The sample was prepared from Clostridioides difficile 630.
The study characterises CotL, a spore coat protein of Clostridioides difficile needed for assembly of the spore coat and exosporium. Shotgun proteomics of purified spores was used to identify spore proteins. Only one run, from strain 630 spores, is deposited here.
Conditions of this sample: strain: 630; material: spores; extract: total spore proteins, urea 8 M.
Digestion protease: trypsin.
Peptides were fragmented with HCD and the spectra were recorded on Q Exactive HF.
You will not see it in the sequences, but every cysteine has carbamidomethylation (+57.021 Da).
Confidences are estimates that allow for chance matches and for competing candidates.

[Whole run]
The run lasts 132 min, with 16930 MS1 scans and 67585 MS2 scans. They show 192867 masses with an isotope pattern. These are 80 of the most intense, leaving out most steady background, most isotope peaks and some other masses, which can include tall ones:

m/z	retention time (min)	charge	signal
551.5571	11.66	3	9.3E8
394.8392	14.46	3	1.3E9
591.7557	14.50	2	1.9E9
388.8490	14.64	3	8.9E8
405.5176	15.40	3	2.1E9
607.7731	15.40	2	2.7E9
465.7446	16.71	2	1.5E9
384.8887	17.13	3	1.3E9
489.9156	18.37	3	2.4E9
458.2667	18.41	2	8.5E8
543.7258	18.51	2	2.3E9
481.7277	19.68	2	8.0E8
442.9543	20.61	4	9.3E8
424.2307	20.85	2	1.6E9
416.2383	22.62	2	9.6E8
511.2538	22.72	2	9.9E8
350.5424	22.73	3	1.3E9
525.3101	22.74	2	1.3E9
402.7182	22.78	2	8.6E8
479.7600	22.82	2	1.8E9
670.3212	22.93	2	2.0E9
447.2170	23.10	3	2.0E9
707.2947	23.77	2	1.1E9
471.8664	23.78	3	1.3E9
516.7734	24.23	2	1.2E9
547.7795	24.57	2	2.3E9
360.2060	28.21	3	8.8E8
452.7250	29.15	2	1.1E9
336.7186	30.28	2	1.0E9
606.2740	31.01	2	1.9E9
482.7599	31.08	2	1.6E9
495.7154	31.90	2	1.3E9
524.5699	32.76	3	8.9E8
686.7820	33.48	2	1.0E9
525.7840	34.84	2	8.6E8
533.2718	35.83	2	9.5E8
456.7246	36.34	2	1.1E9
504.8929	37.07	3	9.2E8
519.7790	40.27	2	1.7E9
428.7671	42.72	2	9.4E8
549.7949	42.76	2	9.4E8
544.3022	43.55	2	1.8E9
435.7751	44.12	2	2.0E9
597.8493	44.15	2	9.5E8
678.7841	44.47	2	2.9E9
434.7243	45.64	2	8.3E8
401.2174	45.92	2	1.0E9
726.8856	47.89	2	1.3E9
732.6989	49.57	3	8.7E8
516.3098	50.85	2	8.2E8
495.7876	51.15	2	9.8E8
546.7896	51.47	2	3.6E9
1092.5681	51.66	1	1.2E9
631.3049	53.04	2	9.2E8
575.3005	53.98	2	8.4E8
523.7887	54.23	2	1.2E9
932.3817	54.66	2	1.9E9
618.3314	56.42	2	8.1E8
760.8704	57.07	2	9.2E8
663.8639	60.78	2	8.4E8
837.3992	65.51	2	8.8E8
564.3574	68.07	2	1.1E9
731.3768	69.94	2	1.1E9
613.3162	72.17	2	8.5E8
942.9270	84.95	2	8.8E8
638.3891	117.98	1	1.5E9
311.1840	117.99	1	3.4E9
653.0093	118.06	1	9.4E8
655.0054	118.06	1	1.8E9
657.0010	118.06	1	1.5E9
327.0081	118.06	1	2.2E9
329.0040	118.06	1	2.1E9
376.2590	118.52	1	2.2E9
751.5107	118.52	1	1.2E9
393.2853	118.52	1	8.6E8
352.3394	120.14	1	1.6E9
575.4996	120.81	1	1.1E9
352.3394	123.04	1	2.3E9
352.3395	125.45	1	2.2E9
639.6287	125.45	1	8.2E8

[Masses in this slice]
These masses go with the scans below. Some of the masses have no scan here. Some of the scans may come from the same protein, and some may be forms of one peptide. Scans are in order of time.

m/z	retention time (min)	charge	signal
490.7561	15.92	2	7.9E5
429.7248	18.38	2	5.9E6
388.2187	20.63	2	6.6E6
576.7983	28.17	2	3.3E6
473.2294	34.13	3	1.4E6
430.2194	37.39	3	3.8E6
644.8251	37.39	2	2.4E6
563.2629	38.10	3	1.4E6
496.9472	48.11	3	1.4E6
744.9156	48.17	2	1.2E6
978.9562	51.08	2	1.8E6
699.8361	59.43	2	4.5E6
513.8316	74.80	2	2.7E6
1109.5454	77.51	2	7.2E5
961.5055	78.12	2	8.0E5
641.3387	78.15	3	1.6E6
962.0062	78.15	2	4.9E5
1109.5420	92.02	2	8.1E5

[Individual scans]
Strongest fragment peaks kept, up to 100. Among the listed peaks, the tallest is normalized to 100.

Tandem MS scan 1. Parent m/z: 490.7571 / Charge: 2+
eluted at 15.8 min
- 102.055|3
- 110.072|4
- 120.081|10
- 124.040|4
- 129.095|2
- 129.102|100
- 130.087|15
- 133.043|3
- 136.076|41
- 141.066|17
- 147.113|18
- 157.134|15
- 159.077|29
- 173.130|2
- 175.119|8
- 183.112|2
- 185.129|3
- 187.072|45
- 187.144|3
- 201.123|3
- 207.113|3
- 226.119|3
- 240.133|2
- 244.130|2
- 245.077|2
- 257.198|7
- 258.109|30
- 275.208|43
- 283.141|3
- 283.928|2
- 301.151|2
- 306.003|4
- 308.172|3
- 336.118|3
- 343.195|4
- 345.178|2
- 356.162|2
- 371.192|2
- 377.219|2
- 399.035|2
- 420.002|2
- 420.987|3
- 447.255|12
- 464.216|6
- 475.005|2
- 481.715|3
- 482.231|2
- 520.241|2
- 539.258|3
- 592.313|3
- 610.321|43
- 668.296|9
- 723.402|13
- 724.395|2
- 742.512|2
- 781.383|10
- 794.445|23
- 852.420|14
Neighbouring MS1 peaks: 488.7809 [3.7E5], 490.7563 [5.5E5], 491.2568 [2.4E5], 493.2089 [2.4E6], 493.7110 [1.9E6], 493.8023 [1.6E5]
Candidate: GEAIYGDKK (0.99)
Source protein: CoA enzyme activase (CD630_17690, Q186X9)
Fragment assignments: 102.055 -> Imm-E, 129.102 -> y1-H2O, 130.087 -> y1-NH3, 136.076 -> Imm-Y, 147.113 -> y1, 157.134 -> int. AI-CO, 159.077 -> a2, 185.129 -> int. AI, 187.072 -> b2, 244.130 -> int. DK, 257.198 -> y2-H2O, 258.109 -> b3, 275.208 -> y2, 301.151 -> int. GDK, 336.118 -> int. YGD, 371.192 -> b4, 447.255 -> y4, 464.216 -> int. YGDK, 592.313 -> y5-H2O, 610.321 -> y5, 723.402 -> y6, 794.445 -> y7

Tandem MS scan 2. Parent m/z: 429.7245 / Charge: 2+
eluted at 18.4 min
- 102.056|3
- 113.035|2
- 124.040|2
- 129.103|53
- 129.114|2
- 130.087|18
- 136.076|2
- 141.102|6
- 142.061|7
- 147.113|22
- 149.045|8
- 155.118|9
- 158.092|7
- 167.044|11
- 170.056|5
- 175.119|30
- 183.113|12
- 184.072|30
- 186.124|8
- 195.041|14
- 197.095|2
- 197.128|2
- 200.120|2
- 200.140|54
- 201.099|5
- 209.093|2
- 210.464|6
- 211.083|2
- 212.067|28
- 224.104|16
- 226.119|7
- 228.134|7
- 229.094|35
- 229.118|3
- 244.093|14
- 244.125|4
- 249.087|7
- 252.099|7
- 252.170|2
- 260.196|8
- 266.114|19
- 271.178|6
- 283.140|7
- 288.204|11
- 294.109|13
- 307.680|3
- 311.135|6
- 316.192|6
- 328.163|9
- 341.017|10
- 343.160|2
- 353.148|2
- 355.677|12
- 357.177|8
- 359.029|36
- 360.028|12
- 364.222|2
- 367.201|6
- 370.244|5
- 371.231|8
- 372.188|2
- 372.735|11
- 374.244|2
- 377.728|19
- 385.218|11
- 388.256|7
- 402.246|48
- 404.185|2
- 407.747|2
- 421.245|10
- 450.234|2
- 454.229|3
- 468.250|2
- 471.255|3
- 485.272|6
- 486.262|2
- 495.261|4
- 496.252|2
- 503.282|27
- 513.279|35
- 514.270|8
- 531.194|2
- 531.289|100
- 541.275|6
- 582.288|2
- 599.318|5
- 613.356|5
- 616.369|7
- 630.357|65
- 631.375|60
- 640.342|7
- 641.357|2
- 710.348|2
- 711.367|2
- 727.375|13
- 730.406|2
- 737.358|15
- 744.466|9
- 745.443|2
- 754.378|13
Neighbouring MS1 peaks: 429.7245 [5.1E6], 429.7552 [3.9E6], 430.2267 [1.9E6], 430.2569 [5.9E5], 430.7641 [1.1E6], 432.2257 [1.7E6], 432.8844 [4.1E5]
Candidate: NNVENIR (0.90)
Source protein: CoA enzyme activase (CD630_17690, Q186X9)
Fragment assignments: 102.056 -> Imm-E, 129.114 -> Imm-R, 158.092 -> y1-NH3, 175.119 -> y1, 201.099 -> a2, 211.083 -> b2-H2O, 212.067 -> b2-NH3, 229.094 -> b2, 271.178 -> y2-NH3, 288.204 -> y2, 311.135 -> b3-NH3, 328.163 -> b3, 343.160 -> int. NVE, 357.177 -> int. ENI, 385.218 -> y3-NH3, 402.246 -> y3, 513.279 -> y4-H2O, 531.289 -> y4, 630.357 -> y5, 727.375 -> y6-NH3
Likely interfering peptide: NLKDQLK (2+, m/z 429.76): 147.113 -> y1, 228.134 -> b2, 260.196 -> y2, 388.256 -> y3, 471.255 -> b4, 503.282 -> y4, 599.318 -> b5, 631.375 -> y5, 744.466 -> y6

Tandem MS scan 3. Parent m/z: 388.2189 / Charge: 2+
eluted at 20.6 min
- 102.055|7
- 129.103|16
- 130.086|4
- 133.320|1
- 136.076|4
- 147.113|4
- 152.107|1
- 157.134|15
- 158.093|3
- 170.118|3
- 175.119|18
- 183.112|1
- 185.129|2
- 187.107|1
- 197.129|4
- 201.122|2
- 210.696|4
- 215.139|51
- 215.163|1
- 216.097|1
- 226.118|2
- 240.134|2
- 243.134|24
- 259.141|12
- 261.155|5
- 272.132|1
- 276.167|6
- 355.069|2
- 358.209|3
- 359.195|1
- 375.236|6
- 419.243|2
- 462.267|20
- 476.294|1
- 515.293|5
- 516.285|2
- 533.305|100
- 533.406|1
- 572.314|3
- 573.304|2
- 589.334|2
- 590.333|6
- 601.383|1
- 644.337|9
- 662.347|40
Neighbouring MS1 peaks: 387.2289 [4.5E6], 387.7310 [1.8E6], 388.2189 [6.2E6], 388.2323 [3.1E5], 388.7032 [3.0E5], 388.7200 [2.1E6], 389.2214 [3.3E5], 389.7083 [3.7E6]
Candidate: LEASVTR (0.99)
Source protein: CoA enzyme activase (CD630_17690, Q186X9)
Fragment assignments: 102.055 -> Imm-E, 158.093 -> y1-NH3, 175.119 -> y1, 183.112 -> int. VT-H2O, 187.107 -> int. SV, 201.122 -> int. VT, 215.139 -> a2, 243.134 -> b2, 259.141 -> y2-NH3, 276.167 -> y2, 358.209 -> y3-NH3, 359.195 -> int. ASVT, 375.236 -> y3, 462.267 -> y4, 515.293 -> y5-H2O, 533.305 -> y5, 644.337 -> y6-H2O, 662.347 -> y6

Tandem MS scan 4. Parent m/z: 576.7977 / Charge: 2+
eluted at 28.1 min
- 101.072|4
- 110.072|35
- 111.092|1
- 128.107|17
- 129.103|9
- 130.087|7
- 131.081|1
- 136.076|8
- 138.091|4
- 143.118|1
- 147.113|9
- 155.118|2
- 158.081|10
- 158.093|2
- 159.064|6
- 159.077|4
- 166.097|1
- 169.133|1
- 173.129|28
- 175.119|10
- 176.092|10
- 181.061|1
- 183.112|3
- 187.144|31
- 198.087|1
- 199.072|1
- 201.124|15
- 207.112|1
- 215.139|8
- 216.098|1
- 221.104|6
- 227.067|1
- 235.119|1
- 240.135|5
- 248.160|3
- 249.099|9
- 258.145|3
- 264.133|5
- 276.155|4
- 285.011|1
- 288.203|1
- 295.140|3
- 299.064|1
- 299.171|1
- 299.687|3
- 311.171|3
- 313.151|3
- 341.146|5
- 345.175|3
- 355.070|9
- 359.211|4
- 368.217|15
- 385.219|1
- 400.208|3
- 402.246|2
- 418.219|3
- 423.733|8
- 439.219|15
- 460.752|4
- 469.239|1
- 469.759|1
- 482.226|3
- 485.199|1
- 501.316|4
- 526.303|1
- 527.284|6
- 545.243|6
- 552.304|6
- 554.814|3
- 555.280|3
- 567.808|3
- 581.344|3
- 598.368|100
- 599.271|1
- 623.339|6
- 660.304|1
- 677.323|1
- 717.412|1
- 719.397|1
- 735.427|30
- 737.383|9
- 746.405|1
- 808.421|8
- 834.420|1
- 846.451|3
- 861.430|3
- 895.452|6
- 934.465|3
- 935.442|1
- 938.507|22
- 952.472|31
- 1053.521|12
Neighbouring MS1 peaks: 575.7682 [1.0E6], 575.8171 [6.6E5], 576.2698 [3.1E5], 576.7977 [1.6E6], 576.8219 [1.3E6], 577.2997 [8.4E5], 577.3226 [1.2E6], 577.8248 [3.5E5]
Candidate: VTGSANALYEK (0.99)
Source protein: CoA enzyme activase (CD630_17690, Q186X9)
Fragment assignments: 129.103 -> y1-H2O, 130.087 -> y1-NH3, 136.076 -> Imm-Y, 147.113 -> y1, 173.129 -> a2, 183.112 -> b2-H2O, 198.087 -> int. GSA-H2O, 201.124 -> b2, 216.098 -> int. GSA, 240.135 -> b3-H2O, 258.145 -> b3, 276.155 -> y2, 299.171 -> int. NAL, 345.175 -> b4, 439.219 -> y3, 552.304 -> y4, 623.339 -> y5, 737.383 -> y6, 808.421 -> y7, 895.452 -> y8, 934.465 -> y9-H2O, 935.442 -> y9-NH3, 952.472 -> y9, 1053.521 -> y10

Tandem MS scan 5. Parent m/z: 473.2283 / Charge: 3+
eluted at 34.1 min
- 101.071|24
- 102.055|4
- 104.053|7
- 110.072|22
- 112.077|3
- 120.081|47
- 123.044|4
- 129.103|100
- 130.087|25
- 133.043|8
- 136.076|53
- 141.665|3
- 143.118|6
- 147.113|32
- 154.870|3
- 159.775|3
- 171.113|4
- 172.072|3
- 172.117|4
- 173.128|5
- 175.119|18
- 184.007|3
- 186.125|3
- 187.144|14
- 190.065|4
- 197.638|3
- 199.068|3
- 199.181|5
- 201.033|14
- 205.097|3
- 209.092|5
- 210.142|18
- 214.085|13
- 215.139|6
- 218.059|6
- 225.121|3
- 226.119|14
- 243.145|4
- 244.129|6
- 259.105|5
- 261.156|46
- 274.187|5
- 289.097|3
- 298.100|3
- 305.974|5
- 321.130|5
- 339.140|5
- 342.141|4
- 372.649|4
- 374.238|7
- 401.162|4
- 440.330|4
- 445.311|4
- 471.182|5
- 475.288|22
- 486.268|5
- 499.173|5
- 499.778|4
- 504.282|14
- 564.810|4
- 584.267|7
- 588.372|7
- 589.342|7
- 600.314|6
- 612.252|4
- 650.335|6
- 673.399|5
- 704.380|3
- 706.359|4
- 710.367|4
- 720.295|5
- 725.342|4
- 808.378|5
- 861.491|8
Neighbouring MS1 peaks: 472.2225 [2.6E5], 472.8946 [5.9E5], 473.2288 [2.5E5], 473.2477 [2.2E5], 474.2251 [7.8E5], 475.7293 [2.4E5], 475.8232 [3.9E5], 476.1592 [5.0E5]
Candidate: GCSNHCLLTINK selected as M+1 (0.99)
Source protein: CoA enzyme activase (CD630_17690, Q186X9)
Fragment assignments: 110.072 -> Imm-H, 129.103 -> y1-H2O, 130.087 -> y1-NH3, 133.043 -> Imm-C(cam), 147.113 -> y1, 190.065 -> a2, 218.059 -> b2, 243.145 -> y2-H2O, 244.129 -> y2-NH3, 261.156 -> y2, 321.130 -> int. SNH-H2O, 339.140 -> int. SNH, 374.238 -> y3, 475.288 -> y4, 499.173 -> int. CSNH, 499.778 -> y8²⁺, 588.372 -> y5, 600.314 -> y10²⁺, 861.491 -> y7

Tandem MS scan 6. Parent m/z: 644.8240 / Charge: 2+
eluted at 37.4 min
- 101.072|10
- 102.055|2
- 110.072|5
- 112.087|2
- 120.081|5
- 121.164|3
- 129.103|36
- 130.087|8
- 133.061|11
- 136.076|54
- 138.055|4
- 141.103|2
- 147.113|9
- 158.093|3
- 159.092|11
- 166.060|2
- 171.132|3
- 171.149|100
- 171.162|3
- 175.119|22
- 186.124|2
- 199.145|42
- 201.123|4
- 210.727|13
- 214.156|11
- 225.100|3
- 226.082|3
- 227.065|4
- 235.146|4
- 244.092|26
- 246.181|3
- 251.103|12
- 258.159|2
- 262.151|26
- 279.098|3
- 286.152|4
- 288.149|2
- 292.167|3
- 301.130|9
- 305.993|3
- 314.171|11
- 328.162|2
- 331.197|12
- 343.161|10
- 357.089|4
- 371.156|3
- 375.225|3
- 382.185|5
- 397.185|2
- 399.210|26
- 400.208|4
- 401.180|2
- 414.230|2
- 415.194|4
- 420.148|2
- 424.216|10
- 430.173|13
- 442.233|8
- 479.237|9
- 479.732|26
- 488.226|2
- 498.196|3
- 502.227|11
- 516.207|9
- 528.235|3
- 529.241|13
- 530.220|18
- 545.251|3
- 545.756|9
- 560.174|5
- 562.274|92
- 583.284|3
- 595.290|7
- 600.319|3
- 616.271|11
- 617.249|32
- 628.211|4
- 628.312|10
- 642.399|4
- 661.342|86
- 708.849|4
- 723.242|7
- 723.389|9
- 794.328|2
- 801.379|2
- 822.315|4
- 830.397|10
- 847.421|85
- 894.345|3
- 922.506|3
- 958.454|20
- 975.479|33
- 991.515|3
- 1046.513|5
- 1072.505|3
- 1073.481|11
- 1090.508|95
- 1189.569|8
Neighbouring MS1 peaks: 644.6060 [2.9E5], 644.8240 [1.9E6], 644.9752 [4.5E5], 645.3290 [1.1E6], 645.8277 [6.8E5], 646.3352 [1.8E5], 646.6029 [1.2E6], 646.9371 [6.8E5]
Candidate: VVDQWVYHSR (0.99)
Source protein: CoA enzyme activase (CD630_17690, Q186X9)
Fragment assignments: 101.072 -> Imm-Q, 110.072 -> Imm-H, 112.087 -> Imm-R-NH3, 136.076 -> Imm-Y, 158.093 -> y1-NH3, 159.092 -> Imm-W, 171.149 -> a2, 175.119 -> y1, 199.145 -> b2, 225.100 -> int. HS, 244.092 -> int. DQ, 262.151 -> y2, 301.130 -> int. YH, 314.171 -> b3, 343.161 -> int. VDQ, 382.185 -> y3-NH3, 399.210 -> y3, 424.216 -> y6²⁺, 430.173 -> int. DQW, 442.233 -> b4, 479.237 -> y7-H2O²⁺, 479.732 -> y7-NH3²⁺, 529.241 -> int. VDQW, 545.251 -> y4-NH3, 545.756 -> y8²⁺, 562.274 -> y4, 595.290 -> y9²⁺, 628.312 -> b5, 661.342 -> y5, 830.397 -> y6-NH3, 847.421 -> y6, 958.454 -> y7-NH3, 975.479 -> y7, 1072.505 -> y8-H2O, 1073.481 -> y8-NH3, 1090.508 -> y8, 1189.569 -> y9

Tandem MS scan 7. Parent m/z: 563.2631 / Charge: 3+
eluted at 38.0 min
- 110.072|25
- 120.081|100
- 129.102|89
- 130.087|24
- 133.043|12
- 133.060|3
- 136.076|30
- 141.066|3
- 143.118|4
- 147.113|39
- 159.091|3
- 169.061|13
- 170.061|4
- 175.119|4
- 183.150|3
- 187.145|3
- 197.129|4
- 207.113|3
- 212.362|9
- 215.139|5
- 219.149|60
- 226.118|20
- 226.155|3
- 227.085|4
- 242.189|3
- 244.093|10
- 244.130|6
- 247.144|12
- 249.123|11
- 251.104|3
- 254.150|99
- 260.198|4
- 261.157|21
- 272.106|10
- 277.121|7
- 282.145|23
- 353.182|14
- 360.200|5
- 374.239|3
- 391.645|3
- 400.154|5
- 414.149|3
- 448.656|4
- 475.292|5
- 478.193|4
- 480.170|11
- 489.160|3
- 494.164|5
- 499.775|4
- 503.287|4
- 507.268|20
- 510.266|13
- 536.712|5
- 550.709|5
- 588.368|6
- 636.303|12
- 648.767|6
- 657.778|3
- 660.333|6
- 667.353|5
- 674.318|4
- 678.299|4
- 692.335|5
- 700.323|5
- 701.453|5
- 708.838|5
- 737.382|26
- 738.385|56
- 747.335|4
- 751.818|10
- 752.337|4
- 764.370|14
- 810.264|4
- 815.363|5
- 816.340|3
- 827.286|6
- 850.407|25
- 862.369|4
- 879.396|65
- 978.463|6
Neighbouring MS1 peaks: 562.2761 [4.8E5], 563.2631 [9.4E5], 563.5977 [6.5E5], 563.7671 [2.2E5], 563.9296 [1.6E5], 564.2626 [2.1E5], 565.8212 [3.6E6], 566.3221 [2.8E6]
Candidate: CKGCSN[-17.0265]HCLLTINK (0.70); alternatively anything else (0.30)
Source protein: CoA enzyme activase (CD630_17690, Q186X9), if the peptide is right
Fragment assignments: 110.072 -> Imm-H, 129.102 -> y1-H2O, 130.087 -> y1-NH3, 133.043 -> a1, 147.113 -> y1, 244.130 -> y2-NH3, 261.157 -> y2, 272.106 -> b2-NH3, 374.239 -> y3, 414.149 -> b7²⁺, 475.292 -> y4, 489.160 -> b4-NH3, 494.164 -> b8²⁺, 499.775 -> y8²⁺, 550.709 -> b9²⁺, 588.368 -> y5, 648.767 -> b11-H2O²⁺, 657.778 -> b11²⁺, 700.323 -> y12²⁺, 701.453 -> y6, 764.370 -> y13²⁺, 810.264 -> b7-NH3, 827.286 -> b7

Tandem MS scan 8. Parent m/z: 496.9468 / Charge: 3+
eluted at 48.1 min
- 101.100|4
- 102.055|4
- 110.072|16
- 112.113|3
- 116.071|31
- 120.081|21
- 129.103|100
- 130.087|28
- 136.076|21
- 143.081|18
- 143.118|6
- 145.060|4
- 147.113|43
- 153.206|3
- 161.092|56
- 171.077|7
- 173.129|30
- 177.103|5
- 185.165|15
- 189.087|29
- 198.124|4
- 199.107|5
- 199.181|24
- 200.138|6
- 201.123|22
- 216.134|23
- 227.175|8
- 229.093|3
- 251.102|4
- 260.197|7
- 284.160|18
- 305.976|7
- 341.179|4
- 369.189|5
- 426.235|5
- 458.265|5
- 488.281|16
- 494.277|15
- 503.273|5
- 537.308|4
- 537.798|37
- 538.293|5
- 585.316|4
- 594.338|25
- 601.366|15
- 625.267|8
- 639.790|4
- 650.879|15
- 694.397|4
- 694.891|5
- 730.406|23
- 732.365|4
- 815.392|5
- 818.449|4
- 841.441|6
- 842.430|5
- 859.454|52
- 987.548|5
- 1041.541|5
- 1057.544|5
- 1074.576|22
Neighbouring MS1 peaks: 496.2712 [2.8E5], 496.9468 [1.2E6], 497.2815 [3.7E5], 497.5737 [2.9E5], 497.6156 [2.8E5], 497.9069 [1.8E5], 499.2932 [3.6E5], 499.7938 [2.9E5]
Candidate: TSLLSKEELNNIK (0.99)
Source protein: CoA enzyme activase (CD630_17690, Q186X9)
Fragment assignments: 102.055 -> Imm-E, 129.103 -> y1-H2O, 130.087 -> y1-NH3, 147.113 -> y1, 161.092 -> a2, 171.077 -> b2-H2O, 173.129 -> int. SL-CO, 189.087 -> b2, 198.124 -> int. SK-H2O, 199.181 -> int. LL-CO, 201.123 -> int. SL, 216.134 -> int. SK, 227.175 -> int. LL, 229.093 -> int. NN, 260.197 -> y2, 284.160 -> b3-H2O, 458.265 -> int. LSKE, 488.281 -> y4, 494.277 -> y8²⁺, 537.798 -> y9²⁺, 594.338 -> y10²⁺, 601.366 -> y5, 650.879 -> y11²⁺, 694.397 -> y12²⁺, 730.406 -> y6, 841.441 -> y7-H2O, 842.430 -> y7-NH3, 859.454 -> y7, 987.548 -> y8, 1057.544 -> y9-NH3, 1074.576 -> y9

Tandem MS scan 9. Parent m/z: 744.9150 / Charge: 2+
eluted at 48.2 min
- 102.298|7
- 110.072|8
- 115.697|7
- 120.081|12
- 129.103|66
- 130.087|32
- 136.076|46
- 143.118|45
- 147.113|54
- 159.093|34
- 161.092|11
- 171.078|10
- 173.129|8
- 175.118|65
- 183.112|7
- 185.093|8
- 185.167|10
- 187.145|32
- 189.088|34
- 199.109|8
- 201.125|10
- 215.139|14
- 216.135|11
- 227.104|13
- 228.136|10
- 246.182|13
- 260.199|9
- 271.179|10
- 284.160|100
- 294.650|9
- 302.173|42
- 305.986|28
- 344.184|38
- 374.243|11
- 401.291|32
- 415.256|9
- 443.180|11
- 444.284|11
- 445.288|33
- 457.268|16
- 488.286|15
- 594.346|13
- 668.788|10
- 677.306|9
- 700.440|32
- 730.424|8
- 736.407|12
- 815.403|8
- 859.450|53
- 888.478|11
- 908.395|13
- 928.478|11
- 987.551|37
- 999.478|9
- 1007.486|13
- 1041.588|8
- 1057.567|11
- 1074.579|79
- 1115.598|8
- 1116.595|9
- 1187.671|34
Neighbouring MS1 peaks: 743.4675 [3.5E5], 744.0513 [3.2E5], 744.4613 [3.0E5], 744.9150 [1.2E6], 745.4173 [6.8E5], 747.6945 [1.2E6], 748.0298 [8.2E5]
Same neutral mass as scan 8, in a different charge state and at about the same time. Shared peaks include that scan's b2, y1, y2, y4, y7, y8, y9 and y10²⁺.
Candidate: TSLLSKEELNNIK (0.99)
Source protein: CoA enzyme activase (CD630_17690, Q186X9)
Fragment assignments: 129.103 -> y1-H2O, 130.087 -> y1-NH3, 147.113 -> y1, 161.092 -> a2, 171.078 -> b2-H2O, 173.129 -> int. SL-CO, 183.112 -> int. SL-H2O, 189.088 -> b2, 201.125 -> int. SL, 216.135 -> int. SK, 228.136 -> int. LN, 260.199 -> y2, 284.160 -> b3-H2O, 302.173 -> b3, 374.243 -> y3, 415.256 -> b4, 488.286 -> y4, 594.346 -> y10²⁺, 730.424 -> y6, 736.407 -> parent-NH3²⁺, 859.450 -> y7, 888.478 -> b8, 987.551 -> y8, 1057.567 -> y9-NH3, 1074.579 -> y9, 1115.598 -> b10, 1116.595 -> b10 iso1, 1187.671 -> y10

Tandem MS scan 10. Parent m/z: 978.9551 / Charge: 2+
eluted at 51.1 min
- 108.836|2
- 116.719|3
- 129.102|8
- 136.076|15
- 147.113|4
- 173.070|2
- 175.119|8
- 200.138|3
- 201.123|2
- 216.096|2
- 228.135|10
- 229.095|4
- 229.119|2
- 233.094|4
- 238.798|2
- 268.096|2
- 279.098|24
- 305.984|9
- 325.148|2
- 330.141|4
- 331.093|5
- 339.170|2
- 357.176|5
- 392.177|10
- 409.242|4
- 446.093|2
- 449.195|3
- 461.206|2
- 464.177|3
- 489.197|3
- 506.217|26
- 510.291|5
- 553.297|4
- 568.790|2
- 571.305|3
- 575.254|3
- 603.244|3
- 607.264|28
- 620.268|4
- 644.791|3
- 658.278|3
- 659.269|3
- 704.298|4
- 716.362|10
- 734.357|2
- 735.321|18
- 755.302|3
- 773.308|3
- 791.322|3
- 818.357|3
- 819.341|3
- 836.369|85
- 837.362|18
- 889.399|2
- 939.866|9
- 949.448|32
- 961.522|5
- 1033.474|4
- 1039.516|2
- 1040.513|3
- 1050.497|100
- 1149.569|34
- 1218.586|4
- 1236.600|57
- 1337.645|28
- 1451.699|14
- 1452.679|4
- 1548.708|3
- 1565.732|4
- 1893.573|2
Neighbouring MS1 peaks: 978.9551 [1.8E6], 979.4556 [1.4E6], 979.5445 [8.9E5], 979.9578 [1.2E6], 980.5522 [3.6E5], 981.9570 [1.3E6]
Candidate: YDLNNTSVTITQTGGGCR (0.99)
Source protein: CoA enzyme activase (CD630_17690, Q186X9)
Fragment assignments: 136.076 -> Imm-Y, 175.119 -> y1, 200.138 -> int. LN-CO, 201.123 -> int. VT, 216.096 -> int. NT, 228.135 -> int. LN, 229.095 -> int. NN, 229.119 -> int. DL, 279.098 -> b2, 330.141 -> int. NNT, 392.177 -> b3, 449.195 -> y4, 489.197 -> b4-NH3, 506.217 -> b4, 603.244 -> b5-NH3, 607.264 -> y6, 620.268 -> b5, 704.298 -> b6-NH3, 735.321 -> y7, 791.322 -> b7-NH3, 818.357 -> y8-H2O, 819.341 -> y8-NH3, 836.369 -> y8, 889.399 -> b8-H2O, 949.448 -> y9, 1033.474 -> y10-NH3, 1050.497 -> y10, 1149.569 -> y11, 1218.586 -> y12-H2O, 1236.600 -> y12, 1337.645 -> y13, 1451.699 -> b13, 1548.708 -> b15-NH3, 1565.732 -> b15

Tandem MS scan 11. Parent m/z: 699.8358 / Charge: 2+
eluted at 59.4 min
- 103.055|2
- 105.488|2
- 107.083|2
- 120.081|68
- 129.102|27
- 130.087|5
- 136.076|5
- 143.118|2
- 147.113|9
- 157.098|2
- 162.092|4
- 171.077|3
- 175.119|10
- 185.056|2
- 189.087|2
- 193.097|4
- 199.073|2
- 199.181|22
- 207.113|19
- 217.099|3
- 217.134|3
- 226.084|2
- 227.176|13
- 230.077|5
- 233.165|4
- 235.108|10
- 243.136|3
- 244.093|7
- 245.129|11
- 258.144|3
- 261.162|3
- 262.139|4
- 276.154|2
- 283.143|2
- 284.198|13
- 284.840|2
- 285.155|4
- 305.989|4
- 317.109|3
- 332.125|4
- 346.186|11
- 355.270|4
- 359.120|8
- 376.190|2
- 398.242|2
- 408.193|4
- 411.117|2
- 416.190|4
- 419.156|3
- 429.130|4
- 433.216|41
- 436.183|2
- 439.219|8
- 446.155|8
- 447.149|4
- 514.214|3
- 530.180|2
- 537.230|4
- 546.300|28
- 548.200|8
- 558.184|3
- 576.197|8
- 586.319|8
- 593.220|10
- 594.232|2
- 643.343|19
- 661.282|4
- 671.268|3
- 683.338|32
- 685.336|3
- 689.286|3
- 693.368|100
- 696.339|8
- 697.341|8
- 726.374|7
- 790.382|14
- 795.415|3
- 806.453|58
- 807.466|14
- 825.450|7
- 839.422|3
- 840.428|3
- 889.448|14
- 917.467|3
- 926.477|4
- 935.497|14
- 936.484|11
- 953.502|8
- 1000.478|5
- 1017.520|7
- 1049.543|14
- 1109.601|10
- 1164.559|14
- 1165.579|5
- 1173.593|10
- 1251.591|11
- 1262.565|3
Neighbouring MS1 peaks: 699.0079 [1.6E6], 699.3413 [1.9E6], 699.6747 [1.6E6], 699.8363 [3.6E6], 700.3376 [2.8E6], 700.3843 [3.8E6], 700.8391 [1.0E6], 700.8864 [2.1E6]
Candidate: FSDNEIFISGNR (0.99)
Source protein: CoA enzyme activase (CD630_17690, Q186X9)
Fragment assignments: 120.081 -> Imm-F, 175.119 -> y1, 207.113 -> a2, 217.099 -> b2-H2O, 226.084 -> int. NE-H2O, 230.077 -> int. DN, 233.165 -> int. IF-CO, 235.108 -> b2, 243.136 -> int. EI, 244.093 -> int. NE, 258.144 -> int. ISG, 261.162 -> int. IF, 317.109 -> int. SDN, 332.125 -> b3-H2O, 346.186 -> y3, 359.120 -> int. DNE, 416.190 -> y4-NH3, 433.216 -> y4, 446.155 -> int. SDNE, 447.149 -> b4-NH3, 546.300 -> y5, 576.197 -> b5-NH3, 593.220 -> b5, 693.368 -> y6, 806.453 -> y7, 935.497 -> y8, 1049.543 -> y9, 1164.559 -> y10, 1251.591 -> y11

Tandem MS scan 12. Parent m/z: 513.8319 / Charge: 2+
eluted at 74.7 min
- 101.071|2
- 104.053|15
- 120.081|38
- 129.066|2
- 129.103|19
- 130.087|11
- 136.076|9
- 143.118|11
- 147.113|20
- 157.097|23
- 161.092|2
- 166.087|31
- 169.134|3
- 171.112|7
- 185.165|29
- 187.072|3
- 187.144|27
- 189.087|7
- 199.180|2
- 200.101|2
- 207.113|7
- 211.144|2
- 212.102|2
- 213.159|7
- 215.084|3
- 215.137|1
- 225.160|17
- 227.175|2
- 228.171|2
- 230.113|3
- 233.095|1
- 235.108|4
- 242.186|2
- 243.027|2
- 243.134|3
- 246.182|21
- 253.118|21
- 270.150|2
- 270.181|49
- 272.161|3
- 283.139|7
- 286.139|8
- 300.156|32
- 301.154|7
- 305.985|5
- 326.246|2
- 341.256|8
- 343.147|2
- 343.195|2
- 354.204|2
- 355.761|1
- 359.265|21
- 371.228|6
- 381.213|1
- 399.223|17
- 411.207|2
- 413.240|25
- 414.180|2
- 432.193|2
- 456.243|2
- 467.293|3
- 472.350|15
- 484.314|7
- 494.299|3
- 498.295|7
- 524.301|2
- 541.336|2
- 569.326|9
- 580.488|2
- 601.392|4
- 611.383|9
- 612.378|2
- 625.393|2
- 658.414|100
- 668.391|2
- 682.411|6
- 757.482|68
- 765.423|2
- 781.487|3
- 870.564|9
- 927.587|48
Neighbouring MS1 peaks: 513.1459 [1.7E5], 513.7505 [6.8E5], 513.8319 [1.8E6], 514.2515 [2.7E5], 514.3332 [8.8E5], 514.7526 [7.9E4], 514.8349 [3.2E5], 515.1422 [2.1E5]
Candidate: VGLVGEILVK (0.99)
Source protein: CoA enzyme activase (CD630_17690, Q186X9)
Fragment assignments: 129.103 -> a2, 130.087 -> y1-NH3, 143.118 -> int. GL-CO, 147.113 -> y1, 157.097 -> b2, 171.112 -> int. GL, 185.165 -> int. LV-CO, 187.072 -> int. GE, 199.180 -> int. IL-CO, 213.159 -> int. LV, 215.137 -> int. EI-CO, 227.175 -> int. IL, 228.171 -> y2-H2O, 242.186 -> a3, 243.134 -> int. EI, 246.182 -> y2, 270.181 -> b3, 286.139 -> int. VGE, 300.156 -> int. GEI, 326.246 -> int. ILV, 341.256 -> y3-H2O, 359.265 -> y3, 399.223 -> int. LVGE, 413.240 -> int. GEIL, 472.350 -> y4, 601.392 -> y5, 658.414 -> y6, 757.482 -> y7, 781.487 -> b8, 870.564 -> y8, 927.587 -> y9

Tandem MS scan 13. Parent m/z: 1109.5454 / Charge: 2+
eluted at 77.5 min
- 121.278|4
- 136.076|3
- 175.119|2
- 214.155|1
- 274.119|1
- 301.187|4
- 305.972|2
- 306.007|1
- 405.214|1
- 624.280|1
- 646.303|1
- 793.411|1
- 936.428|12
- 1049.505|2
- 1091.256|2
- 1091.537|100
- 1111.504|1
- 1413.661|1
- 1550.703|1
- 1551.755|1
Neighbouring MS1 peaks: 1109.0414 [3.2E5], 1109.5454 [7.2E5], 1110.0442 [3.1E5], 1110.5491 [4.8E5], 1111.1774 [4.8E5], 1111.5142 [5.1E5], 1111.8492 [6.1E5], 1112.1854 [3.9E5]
Candidate: QLYETGITSIASETVCYPGK selected as M+1 (0.60); alternatively anything else (0.40)
Source protein: CoA enzyme activase (CD630_17690, Q186X9), if the peptide is right
Fragment assignments: 136.076 -> Imm-Y, 214.155 -> a2, 301.187 -> y3, 405.214 -> b3, 624.280 -> y5, 936.428 -> y8-NH3, 1111.504 -> y10

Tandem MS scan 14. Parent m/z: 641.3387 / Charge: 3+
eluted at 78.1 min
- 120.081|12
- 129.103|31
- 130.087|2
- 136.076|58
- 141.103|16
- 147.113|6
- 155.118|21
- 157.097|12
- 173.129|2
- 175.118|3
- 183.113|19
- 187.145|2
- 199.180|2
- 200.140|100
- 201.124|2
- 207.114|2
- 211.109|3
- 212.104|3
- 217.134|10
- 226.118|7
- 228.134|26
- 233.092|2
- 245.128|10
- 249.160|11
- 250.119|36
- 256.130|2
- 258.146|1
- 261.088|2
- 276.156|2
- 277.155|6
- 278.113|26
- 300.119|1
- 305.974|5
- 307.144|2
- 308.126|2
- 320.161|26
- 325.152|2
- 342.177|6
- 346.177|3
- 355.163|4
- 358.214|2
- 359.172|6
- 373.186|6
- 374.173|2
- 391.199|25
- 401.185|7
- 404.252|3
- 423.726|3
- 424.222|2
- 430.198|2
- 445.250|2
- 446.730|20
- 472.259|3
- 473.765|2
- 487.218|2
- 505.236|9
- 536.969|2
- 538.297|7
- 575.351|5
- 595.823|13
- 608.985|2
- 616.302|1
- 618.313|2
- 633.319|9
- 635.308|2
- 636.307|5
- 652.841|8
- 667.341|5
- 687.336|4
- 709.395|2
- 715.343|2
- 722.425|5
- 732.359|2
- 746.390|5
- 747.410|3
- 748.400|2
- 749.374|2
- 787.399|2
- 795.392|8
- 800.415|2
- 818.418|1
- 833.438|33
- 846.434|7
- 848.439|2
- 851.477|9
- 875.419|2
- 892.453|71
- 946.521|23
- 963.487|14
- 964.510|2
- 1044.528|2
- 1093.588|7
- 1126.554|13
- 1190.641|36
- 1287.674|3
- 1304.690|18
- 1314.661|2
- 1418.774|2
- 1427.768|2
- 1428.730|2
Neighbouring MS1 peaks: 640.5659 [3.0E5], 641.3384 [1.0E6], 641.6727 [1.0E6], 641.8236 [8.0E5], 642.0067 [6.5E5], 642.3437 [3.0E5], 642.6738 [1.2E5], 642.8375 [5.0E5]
Candidate: NINYINPFISLNDKEK (0.99)
Source protein: CoA enzyme activase (CD630_17690, Q186X9)
Fragment assignments: 120.081 -> Imm-F, 129.103 -> y1-H2O, 130.087 -> y1-NH3, 136.076 -> Imm-Y, 147.113 -> y1, 173.129 -> int. IS-CO, 183.113 -> int. IS-H2O, 200.140 -> a2, 201.124 -> int. IS, 211.109 -> b2-NH3, 212.104 -> int. NP, 217.134 -> int. PF-CO, 228.134 -> b2, 245.128 -> int. PF, 249.160 -> int. YI-CO, 250.119 -> int. NY-CO, 258.146 -> y2-H2O, 276.156 -> y2, 277.155 -> int. YI, 278.113 -> int. NY, 325.152 -> b3-NH3, 342.177 -> b3, 358.214 -> int. PFI, 359.172 -> int. NPF, 391.199 -> int. INY, 404.252 -> y3, 472.259 -> int. INPF, 473.765 -> y8²⁺, 487.218 -> int. NDKE, 505.236 -> b4, 538.297 -> y9-H2O²⁺, 595.823 -> y10²⁺, 616.302 -> y5-NH3, 633.319 -> y5, 652.841 -> y11²⁺, 709.395 -> y12²⁺, 715.343 -> b6-NH3, 732.359 -> b6, 833.438 -> y7, 946.521 -> y8, 1093.588 -> y9, 1190.641 -> y10, 1287.674 -> y11-NH3, 1304.690 -> y11

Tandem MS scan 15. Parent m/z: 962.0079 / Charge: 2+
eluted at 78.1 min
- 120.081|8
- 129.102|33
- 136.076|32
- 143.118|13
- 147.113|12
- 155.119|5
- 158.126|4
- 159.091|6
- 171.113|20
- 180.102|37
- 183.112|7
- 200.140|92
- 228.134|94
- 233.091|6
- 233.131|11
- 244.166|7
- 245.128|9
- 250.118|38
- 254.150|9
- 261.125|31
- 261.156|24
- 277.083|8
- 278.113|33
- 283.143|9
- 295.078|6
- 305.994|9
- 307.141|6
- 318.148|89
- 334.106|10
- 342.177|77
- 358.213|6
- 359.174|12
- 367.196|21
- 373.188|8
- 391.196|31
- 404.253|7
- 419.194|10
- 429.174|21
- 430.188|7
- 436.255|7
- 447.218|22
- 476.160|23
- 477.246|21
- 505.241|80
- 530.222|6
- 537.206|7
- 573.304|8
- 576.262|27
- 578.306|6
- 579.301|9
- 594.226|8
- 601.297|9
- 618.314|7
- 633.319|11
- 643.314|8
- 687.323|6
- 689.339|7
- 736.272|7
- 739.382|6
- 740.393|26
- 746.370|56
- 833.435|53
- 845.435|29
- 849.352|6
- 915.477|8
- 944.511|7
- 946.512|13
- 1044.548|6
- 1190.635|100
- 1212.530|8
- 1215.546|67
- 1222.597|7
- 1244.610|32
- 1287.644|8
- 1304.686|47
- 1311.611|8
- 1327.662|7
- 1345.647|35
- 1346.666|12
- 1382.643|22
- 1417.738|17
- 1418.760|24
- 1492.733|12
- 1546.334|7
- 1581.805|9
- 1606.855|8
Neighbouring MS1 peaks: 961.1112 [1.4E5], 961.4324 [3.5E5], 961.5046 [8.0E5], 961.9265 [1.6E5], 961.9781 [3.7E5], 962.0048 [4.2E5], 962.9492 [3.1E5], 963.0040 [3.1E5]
Candidate: NINYINPFISLNDKEK selected as M+1 (0.99)
Source protein: CoA enzyme activase (CD630_17690, Q186X9)
Fragment assignments: 120.081 -> Imm-F, 129.102 -> y1-H2O, 136.076 -> Imm-Y, 147.113 -> y1, 200.140 -> a2, 228.134 -> b2, 342.177 -> b3, 358.213 -> int. PFI, 359.174 -> int. NPF, 391.196 -> int. INY, 404.253 -> y3, 477.246 -> a4, 505.241 -> b4, 601.297 -> b5-NH3, 633.319 -> y5, 833.435 -> y7, 946.512 -> y8, 1190.635 -> y10, 1287.644 -> y11-NH3, 1304.686 -> y11

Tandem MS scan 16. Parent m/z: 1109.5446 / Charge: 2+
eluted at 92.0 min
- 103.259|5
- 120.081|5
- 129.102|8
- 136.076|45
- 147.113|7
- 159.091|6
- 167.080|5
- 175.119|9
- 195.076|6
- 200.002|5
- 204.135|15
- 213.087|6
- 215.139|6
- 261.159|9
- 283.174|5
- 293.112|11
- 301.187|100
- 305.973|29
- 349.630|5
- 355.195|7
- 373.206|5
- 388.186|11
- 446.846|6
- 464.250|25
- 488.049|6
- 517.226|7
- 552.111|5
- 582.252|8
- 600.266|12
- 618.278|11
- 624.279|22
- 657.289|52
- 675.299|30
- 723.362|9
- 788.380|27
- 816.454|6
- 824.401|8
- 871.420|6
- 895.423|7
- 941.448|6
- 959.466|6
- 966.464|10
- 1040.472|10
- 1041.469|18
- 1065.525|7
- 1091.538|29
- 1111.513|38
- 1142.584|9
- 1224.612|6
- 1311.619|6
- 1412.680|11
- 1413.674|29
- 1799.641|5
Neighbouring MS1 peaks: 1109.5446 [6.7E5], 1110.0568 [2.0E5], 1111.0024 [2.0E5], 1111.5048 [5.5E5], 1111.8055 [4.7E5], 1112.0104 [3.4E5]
Candidate: QLYETGITSIASETVCYPGK selected as M+1 (0.99)
Source protein: CoA enzyme activase (CD630_17690, Q186X9)
Fragment assignments: 129.102 -> y1-H2O, 136.076 -> Imm-Y, 147.113 -> y1, 204.135 -> y2, 215.139 -> int. IT, 293.112 -> int. YE, 301.187 -> y3, 373.206 -> int. TGIT, 388.186 -> b3-NH3, 464.250 -> y4, 517.226 -> b4-NH3, 618.278 -> b5-NH3, 624.279 -> y5, 675.299 -> b6-NH3, 723.362 -> y6, 788.380 -> b7-NH3, 824.401 -> y7, 1040.472 -> y9, 1041.469 -> y9 iso1, 1111.513 -> y10, 1224.612 -> y11, 1311.619 -> y12, 1412.680 -> y13, 1413.674 -> y13 iso1

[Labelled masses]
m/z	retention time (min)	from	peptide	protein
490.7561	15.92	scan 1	GEAIYGDKK	CoA enzyme activase (Q186X9)
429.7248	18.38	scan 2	NNVENIR	CoA enzyme activase (Q186X9)
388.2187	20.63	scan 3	LEASVTR	CoA enzyme activase (Q186X9)
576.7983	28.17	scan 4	VTGSANALYEK	CoA enzyme activase (Q186X9)
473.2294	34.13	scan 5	GCSNHCLLTINK selected as M+1	CoA enzyme activase (Q186X9)
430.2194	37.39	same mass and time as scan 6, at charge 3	VVDQWVYHSR	CoA enzyme activase (Q186X9)
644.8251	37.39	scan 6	VVDQWVYHSR	CoA enzyme activase (Q186X9)
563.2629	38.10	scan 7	CKGCSN[-17.0265]HCLLTINK (uncertain)	CoA enzyme activase (Q186X9), if the peptide is right
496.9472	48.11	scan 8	TSLLSKEELNNIK	CoA enzyme activase (Q186X9)
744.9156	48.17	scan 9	TSLLSKEELNNIK	CoA enzyme activase (Q186X9)
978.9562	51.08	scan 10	YDLNNTSVTITQTGGGCR	CoA enzyme activase (Q186X9)
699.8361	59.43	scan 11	FSDNEIFISGNR	CoA enzyme activase (Q186X9)
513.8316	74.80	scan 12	VGLVGEILVK	CoA enzyme activase (Q186X9)
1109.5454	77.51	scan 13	QLYETGITSIASETVCYPGK selected as M+1 (uncertain)	CoA enzyme activase (Q186X9), if the peptide is right
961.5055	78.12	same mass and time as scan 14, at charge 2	NINYINPFISLNDKEK	CoA enzyme activase (Q186X9)
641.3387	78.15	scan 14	NINYINPFISLNDKEK	CoA enzyme activase (Q186X9)
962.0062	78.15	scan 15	NINYINPFISLNDKEK selected as M+1	CoA enzyme activase (Q186X9)
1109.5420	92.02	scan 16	QLYETGITSIASETVCYPGK selected as M+1	CoA enzyme activase (Q186X9)

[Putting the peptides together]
- Scans 1, 2, 3, 4, 5, 6, 8, 9, 10, 11, 12, 14, 15 and 16: 12 peptides of CoA enzyme activase (CD630_17690, Q186X9). These scans cover residues 586-605, 608-631, 635-643, 713-732, 782-788, 791-806, 912-921, 1089-1106, 1176-1186 and 1227-1236 of its 1417 residues. Scans 7 and 13 may belong here too.